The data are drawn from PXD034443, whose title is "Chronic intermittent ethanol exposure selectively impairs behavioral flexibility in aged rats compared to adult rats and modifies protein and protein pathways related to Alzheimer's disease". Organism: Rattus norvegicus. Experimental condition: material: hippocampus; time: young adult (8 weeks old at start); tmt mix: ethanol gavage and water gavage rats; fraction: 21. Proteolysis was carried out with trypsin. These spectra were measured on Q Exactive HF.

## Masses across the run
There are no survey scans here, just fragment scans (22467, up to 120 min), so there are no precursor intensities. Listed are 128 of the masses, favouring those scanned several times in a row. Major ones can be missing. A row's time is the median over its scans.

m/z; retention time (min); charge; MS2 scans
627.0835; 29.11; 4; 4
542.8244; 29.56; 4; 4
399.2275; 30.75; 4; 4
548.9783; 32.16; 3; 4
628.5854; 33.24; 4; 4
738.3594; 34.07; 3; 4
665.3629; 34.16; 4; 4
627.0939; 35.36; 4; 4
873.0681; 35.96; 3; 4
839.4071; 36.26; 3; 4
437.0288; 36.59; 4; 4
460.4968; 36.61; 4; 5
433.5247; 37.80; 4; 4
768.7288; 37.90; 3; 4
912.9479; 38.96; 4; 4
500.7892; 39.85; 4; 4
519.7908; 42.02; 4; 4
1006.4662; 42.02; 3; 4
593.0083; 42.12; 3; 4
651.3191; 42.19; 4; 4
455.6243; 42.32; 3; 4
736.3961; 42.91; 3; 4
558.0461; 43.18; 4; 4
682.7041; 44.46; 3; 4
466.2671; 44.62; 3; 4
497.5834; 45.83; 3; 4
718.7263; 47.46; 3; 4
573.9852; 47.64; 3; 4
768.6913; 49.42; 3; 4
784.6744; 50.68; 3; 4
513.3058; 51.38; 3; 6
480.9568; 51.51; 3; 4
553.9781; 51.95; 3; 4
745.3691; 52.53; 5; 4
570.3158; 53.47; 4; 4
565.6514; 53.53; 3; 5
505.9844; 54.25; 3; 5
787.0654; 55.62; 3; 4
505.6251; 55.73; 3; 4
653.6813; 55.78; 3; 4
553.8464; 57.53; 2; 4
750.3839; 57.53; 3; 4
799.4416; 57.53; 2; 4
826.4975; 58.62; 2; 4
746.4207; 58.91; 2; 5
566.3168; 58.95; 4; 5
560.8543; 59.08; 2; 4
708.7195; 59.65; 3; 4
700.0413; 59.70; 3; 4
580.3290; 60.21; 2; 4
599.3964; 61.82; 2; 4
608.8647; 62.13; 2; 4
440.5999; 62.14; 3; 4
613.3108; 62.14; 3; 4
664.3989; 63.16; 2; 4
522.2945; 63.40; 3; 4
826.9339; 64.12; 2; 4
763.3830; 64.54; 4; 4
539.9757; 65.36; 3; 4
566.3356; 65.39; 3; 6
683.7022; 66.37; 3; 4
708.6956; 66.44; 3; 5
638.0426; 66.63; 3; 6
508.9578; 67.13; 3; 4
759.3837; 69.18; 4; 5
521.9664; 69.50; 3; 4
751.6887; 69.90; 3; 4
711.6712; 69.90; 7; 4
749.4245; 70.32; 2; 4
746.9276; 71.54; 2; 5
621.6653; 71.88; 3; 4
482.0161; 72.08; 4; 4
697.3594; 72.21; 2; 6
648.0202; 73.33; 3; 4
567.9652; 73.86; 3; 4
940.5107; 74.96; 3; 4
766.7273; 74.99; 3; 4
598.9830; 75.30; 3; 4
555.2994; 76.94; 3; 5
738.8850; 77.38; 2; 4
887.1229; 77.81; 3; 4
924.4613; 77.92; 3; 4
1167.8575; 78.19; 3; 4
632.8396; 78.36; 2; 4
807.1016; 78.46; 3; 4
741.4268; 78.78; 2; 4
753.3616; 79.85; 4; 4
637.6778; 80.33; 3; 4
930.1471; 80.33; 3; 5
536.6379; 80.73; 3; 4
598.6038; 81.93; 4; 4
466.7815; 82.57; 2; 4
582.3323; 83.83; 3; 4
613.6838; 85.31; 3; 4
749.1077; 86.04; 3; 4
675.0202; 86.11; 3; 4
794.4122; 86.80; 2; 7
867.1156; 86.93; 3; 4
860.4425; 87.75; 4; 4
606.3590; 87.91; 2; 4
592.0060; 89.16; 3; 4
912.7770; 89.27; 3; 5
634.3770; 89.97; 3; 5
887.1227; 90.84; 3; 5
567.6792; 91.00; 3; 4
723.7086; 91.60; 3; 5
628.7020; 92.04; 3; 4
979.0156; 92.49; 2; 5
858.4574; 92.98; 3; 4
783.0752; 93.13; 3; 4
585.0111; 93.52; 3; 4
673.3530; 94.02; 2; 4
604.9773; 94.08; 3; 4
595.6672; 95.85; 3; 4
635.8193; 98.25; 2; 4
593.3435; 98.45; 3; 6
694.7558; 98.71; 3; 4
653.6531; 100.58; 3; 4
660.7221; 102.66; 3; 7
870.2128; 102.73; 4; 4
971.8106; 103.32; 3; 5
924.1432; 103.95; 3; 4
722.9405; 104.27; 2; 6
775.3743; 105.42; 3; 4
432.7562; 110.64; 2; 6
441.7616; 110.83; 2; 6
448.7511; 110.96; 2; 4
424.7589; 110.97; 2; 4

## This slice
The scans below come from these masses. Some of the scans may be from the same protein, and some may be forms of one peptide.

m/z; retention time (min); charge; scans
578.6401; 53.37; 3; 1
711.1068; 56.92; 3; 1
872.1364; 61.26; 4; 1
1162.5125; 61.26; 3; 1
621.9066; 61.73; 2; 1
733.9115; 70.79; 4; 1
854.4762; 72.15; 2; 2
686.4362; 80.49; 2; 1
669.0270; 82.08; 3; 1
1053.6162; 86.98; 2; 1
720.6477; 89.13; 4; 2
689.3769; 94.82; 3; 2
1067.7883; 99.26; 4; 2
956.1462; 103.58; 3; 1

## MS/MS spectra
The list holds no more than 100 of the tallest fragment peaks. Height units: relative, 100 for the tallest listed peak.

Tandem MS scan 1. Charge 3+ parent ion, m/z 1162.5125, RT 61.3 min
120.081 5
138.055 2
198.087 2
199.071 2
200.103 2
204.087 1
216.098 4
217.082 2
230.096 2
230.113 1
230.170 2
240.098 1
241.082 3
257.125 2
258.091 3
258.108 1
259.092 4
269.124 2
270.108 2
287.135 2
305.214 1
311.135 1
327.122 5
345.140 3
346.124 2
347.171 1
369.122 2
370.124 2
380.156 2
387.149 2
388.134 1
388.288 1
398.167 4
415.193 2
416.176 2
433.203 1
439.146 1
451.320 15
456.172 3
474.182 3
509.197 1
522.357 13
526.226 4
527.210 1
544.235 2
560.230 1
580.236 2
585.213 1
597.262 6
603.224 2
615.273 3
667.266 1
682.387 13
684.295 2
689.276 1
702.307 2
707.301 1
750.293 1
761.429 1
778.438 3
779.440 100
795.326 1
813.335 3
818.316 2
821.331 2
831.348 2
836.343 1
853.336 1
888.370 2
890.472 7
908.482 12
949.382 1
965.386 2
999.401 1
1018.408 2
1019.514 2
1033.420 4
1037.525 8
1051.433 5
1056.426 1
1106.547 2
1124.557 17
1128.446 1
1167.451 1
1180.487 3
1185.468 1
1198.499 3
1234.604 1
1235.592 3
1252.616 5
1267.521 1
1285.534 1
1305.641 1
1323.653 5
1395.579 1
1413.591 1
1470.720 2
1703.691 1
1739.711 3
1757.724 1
Ranking: {"EGTQQASEGYFSQSQEEEFAQSEEPC[Carbamidomethyl]AK[TMTpro]": "99%"}
Marked peaks:
779.440	y4
1124.557	y7
451.320	y1
522.357	y2
682.387	y3
908.482	y5
1037.525	y6
890.472	y5-H2O
597.262	b6-H2O
1252.616	y8
120.081	imm. F
1323.653	y9
1051.433	b10
1033.420	b10-H2O
398.167	b4-H2O
526.226	b5-H2O
259.092	EE internal
216.098	SQ internal
813.335	b8-H2O
615.273	b6
1235.592	y8-NH3
241.082	EE-H2O internal
258.091	PC[Carbamidomethyl] internal
1198.499	b11
345.140	SQE internal
1739.711	b16-H2O
1180.487	b11-H2O
474.182	SQEE internal
544.235	b5
831.348	b8
1106.547	y7-H2O
1019.514	y6-H2O
287.135	GTQ internal
416.176	b4
230.096	PC[Carbamidomethyl]-CO internal
684.295	b7-H2O
269.124	GTQ-H2O internal
1470.720	y10
217.082	SE internal
200.103	QA internal
888.370	b9
370.124	EEE-H2O internal
415.193	GTQQ internal
198.087	SQ-H2O internal
387.149	QEE internal
257.125	QQ internal
270.108	b3-H2O
346.124	SEE internal
702.307	b7
199.071	SE-H2O internal
388.134	EEE internal
1267.521	b12-H2O
258.108	QE internal
305.214	intact tag
1757.724	b16
347.171	FAQ internal
1413.591	b13
1285.534	b12
230.113	TQ internal
1395.579	b13-H2O
761.429	y4-H2O
527.210	b5-NH3
240.098	QE-H2O internal
1305.641	y9-H2O
1234.604	y8-H2O

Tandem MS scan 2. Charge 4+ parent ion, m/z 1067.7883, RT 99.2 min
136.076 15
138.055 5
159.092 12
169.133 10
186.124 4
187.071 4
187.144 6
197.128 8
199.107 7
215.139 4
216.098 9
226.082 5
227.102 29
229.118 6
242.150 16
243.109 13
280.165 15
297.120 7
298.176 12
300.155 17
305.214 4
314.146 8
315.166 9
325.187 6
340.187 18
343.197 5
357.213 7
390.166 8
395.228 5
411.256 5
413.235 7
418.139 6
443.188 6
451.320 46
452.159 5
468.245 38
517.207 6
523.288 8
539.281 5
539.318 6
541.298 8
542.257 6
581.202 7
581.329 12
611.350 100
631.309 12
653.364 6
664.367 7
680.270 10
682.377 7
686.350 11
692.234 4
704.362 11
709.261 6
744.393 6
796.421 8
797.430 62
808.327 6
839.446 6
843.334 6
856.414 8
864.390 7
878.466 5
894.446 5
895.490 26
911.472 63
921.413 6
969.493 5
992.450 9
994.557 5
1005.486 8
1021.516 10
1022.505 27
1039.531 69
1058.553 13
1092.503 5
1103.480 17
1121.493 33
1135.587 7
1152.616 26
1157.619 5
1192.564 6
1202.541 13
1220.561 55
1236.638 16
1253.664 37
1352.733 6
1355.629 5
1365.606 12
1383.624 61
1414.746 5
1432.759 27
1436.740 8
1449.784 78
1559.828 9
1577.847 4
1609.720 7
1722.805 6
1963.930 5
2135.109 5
Ranking: {"EGILQYC[Carbamidomethyl]QEVYPELQITNVVEANQPVTIQNWC[Carbamidomethyl]K[TMTpro]": "99%"}
Marked peaks:
611.350	y2
1449.784	y9
1039.531	y5
911.472	y4
797.430	y3
1383.624	b11
1220.561	b10
451.320	y1
468.245	PELQ internal
1253.664	y7
1121.493	b9
227.102	PE internal
1022.505	y5-NH3
1432.759	y9-NH3
1152.616	y6
340.187	PEL internal
1103.480	b9-H2O
300.155	b3
242.150	LQ internal
1236.638	y7-NH3
136.076	imm. Y
280.165	PVT-H2O internal
1202.541	b10-H2O
243.109	NQ internal
581.329	PELQI internal
298.176	PVT internal
159.092	imm. W
1365.606	b11-H2O
686.350	b6-H2O
704.362	b6
169.133	PV-CO internal
992.450	b8
1559.828	y10-H2O
216.098	TN internal
315.166	TNV internal
541.298	b5
197.128	PV internal
314.146	ANQ internal
523.288	b5-H2O
390.166	YPE internal
581.202	YC[Carbamidomethyl]QE internal
413.235	b4
864.390	b7
199.107	PE-CO internal
1609.720	b13
682.377	PELQIT internal
1135.587	y6-NH3
229.118	EV internal
443.188	EANQ internal
653.364	PVTIQN internal
187.144	IT-CO internal
539.318	PVTIQ internal
1192.564	a10
517.207	C[Carbamidomethyl]QEV internal
418.139	C[Carbamidomethyl]QE internal
325.187	QPV internal
1722.805	b14
1352.733	y8
894.446	y4-NH3
395.228	b4-H2O
1355.629	a11
1963.930	b16
452.159	QYC[Carbamidomethyl] internal
343.197	QIT internal
215.139	IT internal
187.071	b2
1577.847	y10
305.214	intact tag

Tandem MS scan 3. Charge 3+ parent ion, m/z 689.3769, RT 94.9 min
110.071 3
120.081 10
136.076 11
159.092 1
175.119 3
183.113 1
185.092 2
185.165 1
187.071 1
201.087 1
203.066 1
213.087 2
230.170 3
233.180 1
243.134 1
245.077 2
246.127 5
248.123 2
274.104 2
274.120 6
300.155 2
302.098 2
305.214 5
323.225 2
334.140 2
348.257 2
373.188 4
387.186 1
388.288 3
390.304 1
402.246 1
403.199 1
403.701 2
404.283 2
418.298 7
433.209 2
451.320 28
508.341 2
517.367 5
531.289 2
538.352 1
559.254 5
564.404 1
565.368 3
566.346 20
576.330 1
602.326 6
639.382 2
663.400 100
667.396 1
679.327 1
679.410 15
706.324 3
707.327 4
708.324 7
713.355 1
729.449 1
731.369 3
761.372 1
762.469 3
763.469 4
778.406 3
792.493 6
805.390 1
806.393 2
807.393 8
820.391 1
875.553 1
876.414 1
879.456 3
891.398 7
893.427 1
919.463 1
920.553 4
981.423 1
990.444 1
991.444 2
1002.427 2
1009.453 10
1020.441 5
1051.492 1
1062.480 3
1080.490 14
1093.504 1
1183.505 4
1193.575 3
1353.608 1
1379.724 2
Ranking: {"C[Carbamidomethyl]LVGEFVSDALLVPDK[TMTpro]": "99%"}
Marked peaks:
663.400	y3
451.320	y1
566.346	y2
120.081	imm. F
274.120	b2
305.214	intact tag
246.127	a2
559.254	b5
373.188	b3
706.324	b6
762.469	y4
274.104	SDA internal
185.092	PD-CO internal
213.087	PD internal
433.209	VGEF internal
300.155	DAL internal
334.140	GEF internal
187.071	GE internal
387.186	SDAL internal
805.390	b7
203.066	SD internal
875.553	y5

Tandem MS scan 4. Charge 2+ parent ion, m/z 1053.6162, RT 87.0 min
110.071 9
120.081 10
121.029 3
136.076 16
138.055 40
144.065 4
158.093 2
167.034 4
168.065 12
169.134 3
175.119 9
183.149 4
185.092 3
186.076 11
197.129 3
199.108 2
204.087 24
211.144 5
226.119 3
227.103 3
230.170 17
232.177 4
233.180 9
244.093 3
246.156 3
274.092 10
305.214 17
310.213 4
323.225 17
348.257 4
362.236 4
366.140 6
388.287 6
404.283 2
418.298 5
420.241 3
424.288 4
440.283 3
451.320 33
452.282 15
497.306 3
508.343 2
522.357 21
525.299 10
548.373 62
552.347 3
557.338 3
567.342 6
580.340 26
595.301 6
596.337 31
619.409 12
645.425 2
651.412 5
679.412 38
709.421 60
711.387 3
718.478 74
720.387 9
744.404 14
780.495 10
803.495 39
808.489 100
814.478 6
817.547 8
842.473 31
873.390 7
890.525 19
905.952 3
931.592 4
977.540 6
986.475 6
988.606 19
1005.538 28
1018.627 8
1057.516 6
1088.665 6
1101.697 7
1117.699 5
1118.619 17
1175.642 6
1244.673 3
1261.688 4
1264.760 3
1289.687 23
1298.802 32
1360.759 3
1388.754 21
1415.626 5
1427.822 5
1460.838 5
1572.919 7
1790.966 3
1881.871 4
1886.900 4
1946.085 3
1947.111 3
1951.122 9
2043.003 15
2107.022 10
Ranking: {"[TMTpro]-FQVYYLGNVPVAK[TMTpro]": "99%"}
Marked peaks:
718.478	y4
679.412	b3
451.320	y1
842.473	b4
1005.538	b5
580.340	b2
1289.687	b8
1388.754	b9
522.357	y2
988.606	y7
305.214	intact tag
1118.619	b6
136.076	imm. Y
452.282	b1
120.081	imm. F
817.547	y5
1101.697	y8
1175.642	b7
977.540	a5
814.478	a4
1427.822	y10
651.412	a3
1261.688	a8
931.592	y6
424.288	a1
1264.760	y9
1360.759	a9
552.347	a2

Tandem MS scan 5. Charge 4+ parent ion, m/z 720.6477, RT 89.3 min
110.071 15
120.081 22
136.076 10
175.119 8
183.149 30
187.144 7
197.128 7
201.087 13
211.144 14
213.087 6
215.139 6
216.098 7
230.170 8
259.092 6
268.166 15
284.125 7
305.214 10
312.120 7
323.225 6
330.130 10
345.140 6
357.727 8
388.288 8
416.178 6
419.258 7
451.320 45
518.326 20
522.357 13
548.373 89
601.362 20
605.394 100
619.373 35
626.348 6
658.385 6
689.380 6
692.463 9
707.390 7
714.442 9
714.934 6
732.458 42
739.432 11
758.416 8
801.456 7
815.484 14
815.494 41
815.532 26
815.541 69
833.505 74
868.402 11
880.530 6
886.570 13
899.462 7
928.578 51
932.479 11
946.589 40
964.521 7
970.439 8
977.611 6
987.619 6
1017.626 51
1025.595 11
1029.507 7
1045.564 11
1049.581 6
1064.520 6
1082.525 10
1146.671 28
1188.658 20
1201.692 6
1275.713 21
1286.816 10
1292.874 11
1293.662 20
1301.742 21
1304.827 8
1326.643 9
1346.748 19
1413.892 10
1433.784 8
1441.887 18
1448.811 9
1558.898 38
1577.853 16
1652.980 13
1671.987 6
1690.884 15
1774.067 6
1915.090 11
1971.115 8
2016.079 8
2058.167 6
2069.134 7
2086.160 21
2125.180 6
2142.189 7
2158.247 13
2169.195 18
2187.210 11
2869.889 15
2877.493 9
Ranking: {"[TMTpro]-NVTLTLAEEASQEAETAPLGPK[TMTpro] via the M+2 peak": "98%"}
Marked peaks:
605.394	y3
548.373	y2
833.505	b5
1017.626	b7
928.578	b6-H2O
451.320	y1
732.458	b4
815.494	b5-H2O
946.589	b6
619.373	b3
183.149	PL-CO internal
1146.671	b8
815.532	y5
1275.713	b9
518.326	b2
601.362	b3-H2O
1346.748	b10
268.166	PLG internal
1690.884	b13
211.144	PL internal
201.087	AE internal
886.570	y6
305.214	intact tag
330.130	AEE internal
714.442	b4-H2O
1433.784	b11
216.098	SQ internal
419.258	b1
197.128	TL-H2O internal
187.144	TL-CO internal
312.120	AEE-H2O internal
345.140	SQE internal
416.178	EASQ internal
215.139	TL internal
987.619	y7
259.092	EE internal

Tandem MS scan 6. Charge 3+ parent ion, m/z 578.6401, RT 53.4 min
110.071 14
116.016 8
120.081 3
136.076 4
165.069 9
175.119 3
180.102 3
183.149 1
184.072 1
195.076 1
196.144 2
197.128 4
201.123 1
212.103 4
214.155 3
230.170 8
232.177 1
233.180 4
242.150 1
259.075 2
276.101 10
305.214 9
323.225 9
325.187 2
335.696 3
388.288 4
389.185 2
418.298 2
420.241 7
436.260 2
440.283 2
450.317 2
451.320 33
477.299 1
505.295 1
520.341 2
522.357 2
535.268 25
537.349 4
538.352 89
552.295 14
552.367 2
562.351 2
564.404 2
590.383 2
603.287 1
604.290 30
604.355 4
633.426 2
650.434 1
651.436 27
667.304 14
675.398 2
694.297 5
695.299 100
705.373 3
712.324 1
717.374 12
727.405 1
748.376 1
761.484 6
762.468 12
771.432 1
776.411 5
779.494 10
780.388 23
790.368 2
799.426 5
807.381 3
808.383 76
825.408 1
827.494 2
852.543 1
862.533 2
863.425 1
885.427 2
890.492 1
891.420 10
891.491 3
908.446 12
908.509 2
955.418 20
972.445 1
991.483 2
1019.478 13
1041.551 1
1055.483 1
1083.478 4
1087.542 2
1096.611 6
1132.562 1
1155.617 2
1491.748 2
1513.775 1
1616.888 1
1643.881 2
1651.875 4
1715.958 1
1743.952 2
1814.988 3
Ranking: {"[TMTpro]-DDC[Carbamidomethyl]LM[Oxidation]QLSK[TMTpro]": "99%"}
Marked peaks:
695.299	b3
538.352	y2
808.383	b4
451.320	y1
651.436	y3
535.268	b2
780.388	a4
955.418	b5
667.304	a3
1019.478	b6-CH4SO
762.468	y4-NH3
779.494	y4
891.420	b5-CH4SO
276.101	M[Oxidation]Q internal
305.214	intact tag
420.241	b1
761.484	y4-H2O
1083.478	b6
214.155	QL-CO internal
520.341	y2-H2O
862.533	y5-CH4SO
790.368	b4-H2O
389.185	LM[Oxidation]Q internal
633.426	y3-H2O
1132.562	b7-CH4SO
242.150	QL internal
201.123	LS internal
1055.483	a6

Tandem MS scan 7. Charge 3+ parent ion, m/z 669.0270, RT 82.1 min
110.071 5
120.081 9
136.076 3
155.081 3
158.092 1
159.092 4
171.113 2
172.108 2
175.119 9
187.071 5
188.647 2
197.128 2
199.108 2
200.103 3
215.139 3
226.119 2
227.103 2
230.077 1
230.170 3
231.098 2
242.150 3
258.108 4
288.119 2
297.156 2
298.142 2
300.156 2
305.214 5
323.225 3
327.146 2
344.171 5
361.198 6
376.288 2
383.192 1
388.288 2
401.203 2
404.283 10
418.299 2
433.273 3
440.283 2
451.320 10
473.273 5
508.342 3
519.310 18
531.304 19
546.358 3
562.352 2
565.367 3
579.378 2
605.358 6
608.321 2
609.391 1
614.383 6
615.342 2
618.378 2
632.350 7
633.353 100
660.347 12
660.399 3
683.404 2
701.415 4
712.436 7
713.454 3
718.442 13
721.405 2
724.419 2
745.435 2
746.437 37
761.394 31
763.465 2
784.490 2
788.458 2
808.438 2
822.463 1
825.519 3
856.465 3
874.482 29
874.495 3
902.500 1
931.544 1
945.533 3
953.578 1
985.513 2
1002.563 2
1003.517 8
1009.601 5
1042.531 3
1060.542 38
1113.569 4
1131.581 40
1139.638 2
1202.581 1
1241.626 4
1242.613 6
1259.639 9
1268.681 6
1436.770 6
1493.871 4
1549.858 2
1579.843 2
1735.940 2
Ranking: {"[TMTpro]-VDNIQAGELTEGIWR": "99%"}
Marked peaks:
633.353	b3
1060.542	y9
746.437	b4
761.394	y6
874.482	y7
531.304	y4
519.310	b2
718.442	a4
660.347	y5
404.283	b1
175.119	y1
1259.639	y11
1003.517	y8
361.198	y2
1242.613	y11-NH3
605.358	a3
187.071	GE internal
344.171	y2-NH3
305.214	intact tag
159.092	imm. W
1241.626	y11-H2O
258.108	AGE internal
242.150	IQ internal
200.103	QA internal
945.533	b6
856.465	y7-H2O
1042.531	y9-H2O
874.495	b5
215.139	LT internal
172.108	QA-CO internal
197.128	LT-H2O internal
1002.563	b7
300.156	GEL internal
288.119	TEG internal
376.288	a1
401.203	GELT internal
231.098	TE internal
615.342	b3-H2O
171.113	GI internal
230.077	DN internal
158.092	y1-NH3

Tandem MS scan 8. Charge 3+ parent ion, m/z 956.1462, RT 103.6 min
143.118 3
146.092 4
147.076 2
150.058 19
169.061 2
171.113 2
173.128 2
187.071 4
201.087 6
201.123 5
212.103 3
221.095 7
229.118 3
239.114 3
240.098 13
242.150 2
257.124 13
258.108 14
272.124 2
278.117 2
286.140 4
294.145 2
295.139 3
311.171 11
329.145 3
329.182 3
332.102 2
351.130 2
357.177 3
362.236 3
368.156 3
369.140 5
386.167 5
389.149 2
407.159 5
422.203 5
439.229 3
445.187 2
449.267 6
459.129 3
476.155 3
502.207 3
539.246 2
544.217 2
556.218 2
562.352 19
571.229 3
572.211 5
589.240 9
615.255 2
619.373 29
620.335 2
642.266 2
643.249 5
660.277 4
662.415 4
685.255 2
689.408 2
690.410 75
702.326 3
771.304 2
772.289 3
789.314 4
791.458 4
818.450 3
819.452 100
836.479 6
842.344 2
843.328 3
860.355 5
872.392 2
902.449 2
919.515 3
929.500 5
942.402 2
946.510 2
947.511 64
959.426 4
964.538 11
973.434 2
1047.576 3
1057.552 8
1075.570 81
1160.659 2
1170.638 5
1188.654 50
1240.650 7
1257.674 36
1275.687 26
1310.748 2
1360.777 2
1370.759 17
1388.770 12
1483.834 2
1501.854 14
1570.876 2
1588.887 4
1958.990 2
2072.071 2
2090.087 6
Ranking: {"[TMTpro]-GSLGAEQQLSLISGC[Carbamidomethyl]GNLAEAVEGAM": "99%"}
Marked peaks:
819.452	b6
1075.570	b8
690.410	b5
947.511	b7
1188.654	b9
1257.674	b10-H2O
619.373	b4
1275.687	b10
150.058	y1
562.352	b3
1370.759	b11-H2O
1501.854	b12
258.108	EQ internal
257.124	QQ internal
240.098	EQ-H2O internal
1388.770	b11
311.171	QLS-H2O internal
1057.552	b8-H2O
221.095	y2
449.267	b2
201.087	AE internal
2090.087	b18
1170.638	b9-H2O
929.500	b7-H2O
201.123	SL internal
386.167	EQQ internal
407.159	y4
791.458	a6
1588.887	b13
286.140	VEG internal
187.071	EG internal
662.415	a5
368.156	EQQ-H2O internal
919.515	a7
143.118	LG-CO internal
229.118	VE internal
329.182	QLS internal
357.177	AVEG internal
1047.576	a8
329.145	AEQ internal
362.236	b1
1160.659	a9
278.117	y3
332.102	C[Carbamidomethyl]GN internal
272.124	AEA internal
242.150	QL internal
171.113	LG internal
389.149	y4-H2O
1360.777	a11
169.061	EG-H2O internal
1570.876	b13-H2O
445.187	C[Carbamidomethyl]GNL internal
1958.990	b17-H2O
1483.834	b12-H2O
173.128	SL-CO internal
2072.071	b18-H2O

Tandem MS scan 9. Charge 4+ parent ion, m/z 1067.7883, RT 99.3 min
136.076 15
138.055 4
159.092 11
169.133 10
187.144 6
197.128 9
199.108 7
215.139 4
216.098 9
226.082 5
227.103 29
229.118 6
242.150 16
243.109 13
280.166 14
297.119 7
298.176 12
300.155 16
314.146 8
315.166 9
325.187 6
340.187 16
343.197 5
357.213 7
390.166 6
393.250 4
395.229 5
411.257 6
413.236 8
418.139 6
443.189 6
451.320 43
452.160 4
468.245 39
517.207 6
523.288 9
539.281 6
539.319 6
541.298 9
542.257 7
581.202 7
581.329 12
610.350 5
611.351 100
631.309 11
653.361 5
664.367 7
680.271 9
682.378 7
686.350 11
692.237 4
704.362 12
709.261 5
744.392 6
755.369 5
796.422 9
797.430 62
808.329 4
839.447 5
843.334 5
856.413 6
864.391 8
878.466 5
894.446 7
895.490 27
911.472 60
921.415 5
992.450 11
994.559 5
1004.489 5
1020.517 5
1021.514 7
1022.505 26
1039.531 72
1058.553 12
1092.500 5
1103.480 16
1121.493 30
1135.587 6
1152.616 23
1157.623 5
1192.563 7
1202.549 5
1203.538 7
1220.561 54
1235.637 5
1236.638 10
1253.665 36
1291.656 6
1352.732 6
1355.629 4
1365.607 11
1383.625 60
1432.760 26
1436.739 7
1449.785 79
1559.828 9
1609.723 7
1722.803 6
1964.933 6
The same precursor as scan 2 and at about the same time. The peaks in common include scan 2's y2, y3, y4, y5, y6, y7, y8 and y9.
Ranking: {"EGILQYC[Carbamidomethyl]QEVYPELQITNVVEANQPVTIQNWC[Carbamidomethyl]K[TMTpro]": "99%"}
Marked peaks:
611.351	y2
1449.785	y9
1039.531	y5
797.430	y3
1383.625	b11
911.472	y4
1220.561	b10
451.320	y1
468.245	PELQ internal
1253.665	y7
1121.493	b9
227.103	PE internal
1432.760	y9-NH3
1022.505	y5-NH3
1152.616	y6
340.187	PEL internal
242.150	LQ internal
1103.480	b9-H2O
300.155	b3
136.076	imm. Y
280.166	PVT-H2O internal
243.109	NQ internal
581.329	PELQI internal
298.176	PVT internal
704.362	b6
159.092	imm. W
686.350	b6-H2O
992.450	b8
1365.607	b11-H2O
1236.638	y7-NH3
169.133	PV-CO internal
523.288	b5-H2O
315.166	TNV internal
216.098	TN internal
1559.828	y10-H2O
541.298	b5
197.128	PV internal
413.236	b4
314.146	ANQ internal
864.391	b7
199.108	PE-CO internal
581.202	YC[Carbamidomethyl]QE internal
1203.538	b10-NH3
1609.723	b13
894.446	y4-NH3
682.378	PELQIT internal
1192.563	a10
517.207	C[Carbamidomethyl]QEV internal
325.187	QPV internal
539.319	PVTIQ internal
390.166	YPE internal
229.118	EV internal
1135.587	y6-NH3
187.144	IT-CO internal
1722.803	b14
418.139	C[Carbamidomethyl]QE internal
443.189	EANQ internal
1352.732	y8
1202.549	b10-H2O
653.361	PVTIQN internal
395.229	b4-H2O
343.197	QIT internal
452.160	QYC[Carbamidomethyl] internal
215.139	IT internal
1355.629	a11

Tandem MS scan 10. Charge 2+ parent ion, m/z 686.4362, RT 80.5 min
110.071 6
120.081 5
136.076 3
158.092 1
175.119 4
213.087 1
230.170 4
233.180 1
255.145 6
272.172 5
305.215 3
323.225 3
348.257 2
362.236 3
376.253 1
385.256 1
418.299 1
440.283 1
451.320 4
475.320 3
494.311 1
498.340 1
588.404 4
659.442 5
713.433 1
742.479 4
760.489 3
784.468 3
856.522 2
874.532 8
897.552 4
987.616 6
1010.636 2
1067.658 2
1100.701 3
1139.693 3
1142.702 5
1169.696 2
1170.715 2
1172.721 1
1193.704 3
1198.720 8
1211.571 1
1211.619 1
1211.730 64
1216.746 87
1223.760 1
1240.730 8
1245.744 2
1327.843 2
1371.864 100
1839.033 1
Ranking: {"[TMTpro]-GLLATNLLPR": "99%"}
Marked peaks:
1371.864	prec
874.532	b6
255.145	y2-NH3
987.616	b7
272.172	y2
659.442	b4
588.404	b3
897.552	y8
175.119	y1
742.479	b5-H2O
784.468	y7
475.320	b2
1100.701	b8
305.215	intact tag
362.236	b1
760.489	b5
856.522	b6-H2O
1010.636	y9
385.256	y3
713.433	y6
498.340	y4
158.092	y1-NH3

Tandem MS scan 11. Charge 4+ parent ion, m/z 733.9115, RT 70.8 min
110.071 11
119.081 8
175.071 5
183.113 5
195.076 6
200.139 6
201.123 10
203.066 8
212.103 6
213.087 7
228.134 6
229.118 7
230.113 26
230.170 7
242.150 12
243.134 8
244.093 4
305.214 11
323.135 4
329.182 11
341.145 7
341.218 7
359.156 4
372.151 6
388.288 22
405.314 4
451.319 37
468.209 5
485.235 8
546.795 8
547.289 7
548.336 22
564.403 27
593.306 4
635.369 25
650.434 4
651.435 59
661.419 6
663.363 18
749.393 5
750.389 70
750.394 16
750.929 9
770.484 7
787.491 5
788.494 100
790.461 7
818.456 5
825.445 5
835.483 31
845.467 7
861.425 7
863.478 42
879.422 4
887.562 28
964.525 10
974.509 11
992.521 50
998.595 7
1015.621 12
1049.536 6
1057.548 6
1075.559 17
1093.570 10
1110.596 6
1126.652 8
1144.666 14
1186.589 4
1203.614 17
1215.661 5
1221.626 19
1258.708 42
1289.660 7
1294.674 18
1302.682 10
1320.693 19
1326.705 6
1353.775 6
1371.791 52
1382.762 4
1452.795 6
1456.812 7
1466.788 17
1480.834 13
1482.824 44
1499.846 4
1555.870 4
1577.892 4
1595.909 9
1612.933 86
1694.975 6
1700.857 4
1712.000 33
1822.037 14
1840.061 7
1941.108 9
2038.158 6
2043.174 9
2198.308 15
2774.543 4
Ranking: {"SDK[TMTpro]DLETQVIQLNEQVHSLK[TMTpro]": "99%"}
Marked peaks:
788.494	y4
1612.933	y11
651.435	y3
1371.791	y9
992.521	b6
1482.824	y10-NH3
863.478	b5
1258.708	y8
451.319	y1
1712.000	y12
835.483	a5
887.562	y5
564.403	y2
230.113	TQ internal
635.369	b3
548.336	DK[TMTpro] internal
1320.693	b9
1221.626	b8
663.363	DK[TMTpro]D internal
1203.614	b8-H2O
1075.559	b7-H2O
750.394	b4
1822.037	y13-H2O
1144.666	y7
242.150	IQ internal
1015.621	y6
305.214	intact tag
329.182	TQV internal
110.071	imm. H
974.509	b6-H2O
1302.682	b9-H2O
201.123	SL internal
964.525	a6
1093.570	b7
1941.108	y14
1595.909	y11-NH3
485.235	QLNE internal
243.134	LE internal
203.066	b2
1126.652	y7-H2O
341.145	ETQ-H2O internal
845.467	b5-H2O
770.484	y4-H2O
790.461	K[TMTpro]DLE internal
547.289	b7++
341.218	QVI internal
229.118	DL internal
998.595	y6-NH3
1840.061	y13
661.419	K[TMTpro]DL internal
372.151	NEQ internal
228.134	QV internal
200.139	QV-CO internal
212.103	TQ-H2O internal
1694.975	y12-NH3
1353.775	y9-H2O
183.113	SL-H2O internal
175.071	a2
359.156	ETQ internal
244.093	NE internal
1499.846	y10

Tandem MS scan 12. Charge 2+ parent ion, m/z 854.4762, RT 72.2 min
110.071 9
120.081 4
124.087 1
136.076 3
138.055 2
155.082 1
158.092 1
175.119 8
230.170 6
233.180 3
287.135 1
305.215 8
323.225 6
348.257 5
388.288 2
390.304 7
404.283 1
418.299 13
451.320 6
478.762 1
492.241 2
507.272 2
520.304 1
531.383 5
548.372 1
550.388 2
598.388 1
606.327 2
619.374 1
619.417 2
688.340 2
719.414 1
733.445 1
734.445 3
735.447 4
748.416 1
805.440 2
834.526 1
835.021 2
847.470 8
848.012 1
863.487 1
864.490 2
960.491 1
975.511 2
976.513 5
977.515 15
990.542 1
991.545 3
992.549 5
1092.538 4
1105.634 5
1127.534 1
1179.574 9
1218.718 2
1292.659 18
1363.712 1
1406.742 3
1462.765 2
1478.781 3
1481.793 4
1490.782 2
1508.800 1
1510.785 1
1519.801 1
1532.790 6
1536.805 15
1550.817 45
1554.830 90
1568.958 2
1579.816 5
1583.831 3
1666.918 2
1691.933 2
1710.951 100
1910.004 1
Ranking: {"[TMTpro]-ILSDEQLLSTER": "90%"}
Marked peaks:
418.299	b1
175.119	y1
305.215	intact tag
390.304	a1
531.383	b2
492.241	y4
975.511	y8
733.445	b4
158.092	y1-NH3
990.542	b6
287.135	y2-NH3

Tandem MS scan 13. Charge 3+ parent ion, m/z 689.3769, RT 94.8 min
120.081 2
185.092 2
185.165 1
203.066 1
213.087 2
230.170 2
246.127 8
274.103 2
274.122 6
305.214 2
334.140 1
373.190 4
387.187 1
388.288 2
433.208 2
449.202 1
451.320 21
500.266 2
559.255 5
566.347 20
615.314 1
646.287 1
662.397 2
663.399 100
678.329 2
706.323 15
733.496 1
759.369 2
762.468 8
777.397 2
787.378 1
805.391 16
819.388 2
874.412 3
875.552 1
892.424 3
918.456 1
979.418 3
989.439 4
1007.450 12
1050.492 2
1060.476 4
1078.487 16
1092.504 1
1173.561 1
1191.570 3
Same precursor as scan 3 and at about the same time. Recurring here: that scan's b5, b6, b7, y1, y2, y3, y4 and y5.
Ranking: {"C[Carbamidomethyl]LVGEFVSDALLVPDK[TMTpro]": "99%"}
Marked peaks:
663.399	y3
451.320	y1
566.347	y2
805.391	b7
1078.487	b10
706.323	b6
1007.450	b9
762.468	y4
246.127	a2
274.122	b2
559.255	b5
373.190	b3
1060.476	b10-H2O
989.439	b9-H2O
892.424	b8
874.412	b8-H2O
1191.570	b11
305.214	intact tag
274.103	SDA internal
120.081	imm. F
185.092	PD-CO internal
777.397	a7
433.208	VGEF internal
678.329	a6
1050.492	a10
213.087	PD internal
203.066	SD internal
1173.561	b11-H2O
875.552	y5
334.140	GEF internal
387.187	SDAL internal
787.378	b7-H2O
449.202	FVSD internal

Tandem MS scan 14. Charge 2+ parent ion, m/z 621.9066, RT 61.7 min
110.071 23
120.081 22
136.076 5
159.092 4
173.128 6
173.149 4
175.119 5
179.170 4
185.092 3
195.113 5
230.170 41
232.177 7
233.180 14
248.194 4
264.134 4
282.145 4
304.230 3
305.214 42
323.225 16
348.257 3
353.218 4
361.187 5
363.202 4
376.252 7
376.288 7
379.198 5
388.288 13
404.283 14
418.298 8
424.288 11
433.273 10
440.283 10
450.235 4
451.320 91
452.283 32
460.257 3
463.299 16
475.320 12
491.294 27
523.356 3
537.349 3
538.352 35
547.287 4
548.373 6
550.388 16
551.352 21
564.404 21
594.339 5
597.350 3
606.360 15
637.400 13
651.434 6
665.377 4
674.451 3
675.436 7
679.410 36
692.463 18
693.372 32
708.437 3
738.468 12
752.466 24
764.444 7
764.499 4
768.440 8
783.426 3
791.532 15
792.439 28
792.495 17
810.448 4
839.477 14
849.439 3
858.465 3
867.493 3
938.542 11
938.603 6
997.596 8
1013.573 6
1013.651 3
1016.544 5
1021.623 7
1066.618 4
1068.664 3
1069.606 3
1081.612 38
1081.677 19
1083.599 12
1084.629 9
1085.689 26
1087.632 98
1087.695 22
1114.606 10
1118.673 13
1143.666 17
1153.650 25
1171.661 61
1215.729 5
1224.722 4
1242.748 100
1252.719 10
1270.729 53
Ranking: none found

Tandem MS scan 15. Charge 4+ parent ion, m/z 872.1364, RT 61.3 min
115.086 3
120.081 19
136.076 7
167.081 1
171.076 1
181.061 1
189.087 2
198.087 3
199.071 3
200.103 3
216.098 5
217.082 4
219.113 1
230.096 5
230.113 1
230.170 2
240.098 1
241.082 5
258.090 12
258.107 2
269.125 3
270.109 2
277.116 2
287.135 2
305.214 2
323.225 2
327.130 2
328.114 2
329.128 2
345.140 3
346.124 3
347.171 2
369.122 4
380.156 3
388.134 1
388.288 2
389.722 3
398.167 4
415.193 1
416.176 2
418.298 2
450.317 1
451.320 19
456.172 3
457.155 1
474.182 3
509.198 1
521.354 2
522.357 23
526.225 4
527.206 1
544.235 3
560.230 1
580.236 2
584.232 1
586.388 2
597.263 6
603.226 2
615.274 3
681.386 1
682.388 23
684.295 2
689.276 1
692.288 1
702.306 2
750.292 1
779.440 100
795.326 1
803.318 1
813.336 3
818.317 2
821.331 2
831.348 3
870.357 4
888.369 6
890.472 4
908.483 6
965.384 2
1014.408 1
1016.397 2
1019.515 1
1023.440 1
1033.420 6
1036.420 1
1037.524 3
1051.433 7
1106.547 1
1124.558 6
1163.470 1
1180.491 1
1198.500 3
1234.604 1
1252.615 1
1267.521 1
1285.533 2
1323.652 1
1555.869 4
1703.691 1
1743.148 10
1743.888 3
The same neutral mass as scan 1, in a different charge state and at about the same time. The peaks in common include scan 1's y2, y3, y4, y5, y6, y7, y8 and y9.
Ranking: {"EGTQQASEGYFSQSQEEEFAQSEEPC[Carbamidomethyl]AK[TMTpro]": "99%"}
Marked peaks:
779.440	y4
522.357	y2
682.388	y3
451.320	y1
120.081	imm. F
258.090	PC[Carbamidomethyl] internal
1051.433	b10
136.076	imm. Y
888.369	b9
1124.558	y7
597.263	b6-H2O
1033.420	b10-H2O
908.483	y5
230.096	PC[Carbamidomethyl]-CO internal
216.098	SQ internal
217.082	SE internal
526.225	b5-H2O
870.357	b9-H2O
890.472	y5-H2O
398.167	b4-H2O
615.274	b6
813.336	b8-H2O
200.103	QA internal
1198.500	b11
345.140	SQE internal
544.235	b5
346.124	SEE internal
198.087	SQ-H2O internal
1037.524	y6
199.071	SE-H2O internal
474.182	SQEE internal
831.348	b8
269.125	GTQ-H2O internal
328.114	SEE-H2O internal
416.176	b4
287.135	GTQ internal
327.130	SQE-H2O internal
684.295	b7-H2O
189.087	SE-CO internal
702.306	b7
258.107	QE internal
305.214	intact tag
329.128	PC[Carbamidomethyl]A internal
347.171	FAQ internal
270.109	b3-H2O
1285.533	b12
277.116	EF internal
415.193	GTQQ internal
1267.521	b12-H2O
388.134	EEE internal
1106.547	y7-H2O
1234.604	y8-H2O
1252.615	y8
1180.491	b11-H2O
1023.440	a10
527.206	b5-NH3
1019.515	y6-H2O
219.113	FA internal
240.098	QE-H2O internal
230.113	TQ internal
1323.652	y9

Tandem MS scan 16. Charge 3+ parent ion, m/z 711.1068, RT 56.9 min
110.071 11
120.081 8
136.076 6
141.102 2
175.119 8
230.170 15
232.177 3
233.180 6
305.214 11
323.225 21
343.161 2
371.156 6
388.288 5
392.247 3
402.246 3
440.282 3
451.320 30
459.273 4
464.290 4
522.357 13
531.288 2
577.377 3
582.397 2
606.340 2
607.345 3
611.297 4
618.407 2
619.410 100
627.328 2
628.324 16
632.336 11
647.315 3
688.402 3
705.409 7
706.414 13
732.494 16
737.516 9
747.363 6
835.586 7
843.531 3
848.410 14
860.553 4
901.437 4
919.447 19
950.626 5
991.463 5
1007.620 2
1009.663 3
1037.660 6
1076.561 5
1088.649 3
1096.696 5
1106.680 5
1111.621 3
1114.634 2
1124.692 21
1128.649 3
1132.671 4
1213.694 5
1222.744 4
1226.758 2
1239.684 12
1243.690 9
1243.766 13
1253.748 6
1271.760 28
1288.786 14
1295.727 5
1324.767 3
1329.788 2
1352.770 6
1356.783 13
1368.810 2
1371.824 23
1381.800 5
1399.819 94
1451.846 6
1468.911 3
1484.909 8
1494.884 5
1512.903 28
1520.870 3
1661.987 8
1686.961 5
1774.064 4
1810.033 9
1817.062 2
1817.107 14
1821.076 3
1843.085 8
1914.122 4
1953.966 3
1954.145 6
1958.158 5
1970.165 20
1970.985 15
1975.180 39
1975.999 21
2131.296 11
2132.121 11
Ranking: {"[TMTpro]-K[TMTpro]VNSSFQLPAK[TMTpro]": "99%"}
Marked peaks:
619.410	y3
1399.819	b7
451.320	y1
1271.760	b6
1512.903	b8
1371.824	a7
1124.692	b5
732.494	y4
1243.766	a6
522.357	y2
305.214	intact tag
2131.296	prec
737.516	b1
120.081	imm. F
1484.909	a8
1037.660	b4
1253.748	b6-H2O
1096.696	a5
1381.800	b7-H2O
950.626	b3
1295.727	y9
1494.884	b8-H2O
1106.680	b5-H2O
860.553	y5
1009.663	a4
843.531	y5-NH3
1007.620	y6

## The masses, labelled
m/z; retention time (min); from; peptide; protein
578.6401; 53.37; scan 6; [TMTpro]-DDC[Carbamidomethyl]LM[Oxidation]QLSK[TMTpro]; Cryl1
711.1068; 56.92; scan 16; [TMTpro]-K[TMTpro]VNSSFQLPAK[TMTpro]; Inpp5j
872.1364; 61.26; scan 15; EGTQQASEGYFSQSQEEEFAQSEEPC[Carbamidomethyl]AK[TMTpro]; Dbn1
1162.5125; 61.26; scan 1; EGTQQASEGYFSQSQEEEFAQSEEPC[Carbamidomethyl]AK[TMTpro]; Dbn1
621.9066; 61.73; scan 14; unknown; -
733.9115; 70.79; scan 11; SDK[TMTpro]DLETQVIQLNEQVHSLK[TMTpro]; Mapre2
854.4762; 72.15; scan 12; [TMTpro]-ILSDEQLLSTER; Shisa6
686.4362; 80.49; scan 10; [TMTpro]-GLLATNLLPR; Rpap1
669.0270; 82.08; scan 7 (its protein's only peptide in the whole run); [TMTpro]-VDNIQAGELTEGIWR; Ssrp1 (rests on one peptide)
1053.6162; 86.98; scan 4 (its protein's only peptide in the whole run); [TMTpro]-FQVYYLGNVPVAK[TMTpro]; Apbb1 (rests on one peptide)
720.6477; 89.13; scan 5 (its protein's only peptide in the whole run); [TMTpro]-NVTLTLAEEASQEAETAPLGPK[TMTpro] via the M+2 peak; Apbb1 (rests on one peptide)
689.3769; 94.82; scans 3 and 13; C[Carbamidomethyl]LVGEFVSDALLVPDK[TMTpro]; App (or a close relative)
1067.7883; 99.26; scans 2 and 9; EGILQYC[Carbamidomethyl]QEVYPELQITNVVEANQPVTIQNWC[Carbamidomethyl]K[TMTpro]; App (or a close relative)
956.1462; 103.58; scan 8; [TMTpro]-GSLGAEQQLSLISGC[Carbamidomethyl]GNLAEAVEGAM; Cryl1

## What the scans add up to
- Scans 2, 3, 9 and 13: 2 peptides of Isoform APP695 of Amyloid-beta precursor protein (App, P08592-2). These scans cover residues 67-99 and 117-132 of its 695 residues. Each could also come from a close relative.
- Scans 4 and 5: 2 peptides of Amyloid beta precursor protein binding family B member 1 (Apbb1, P46933). These scans cover residues 90-111 and 544-556 of its 711 residues.
- Scans 6 and 8: 2 peptides of Lambda-crystallin homolog (Cryl1, Q811X6). These scans cover residues 64-89 and 303-311 of its 319 residues.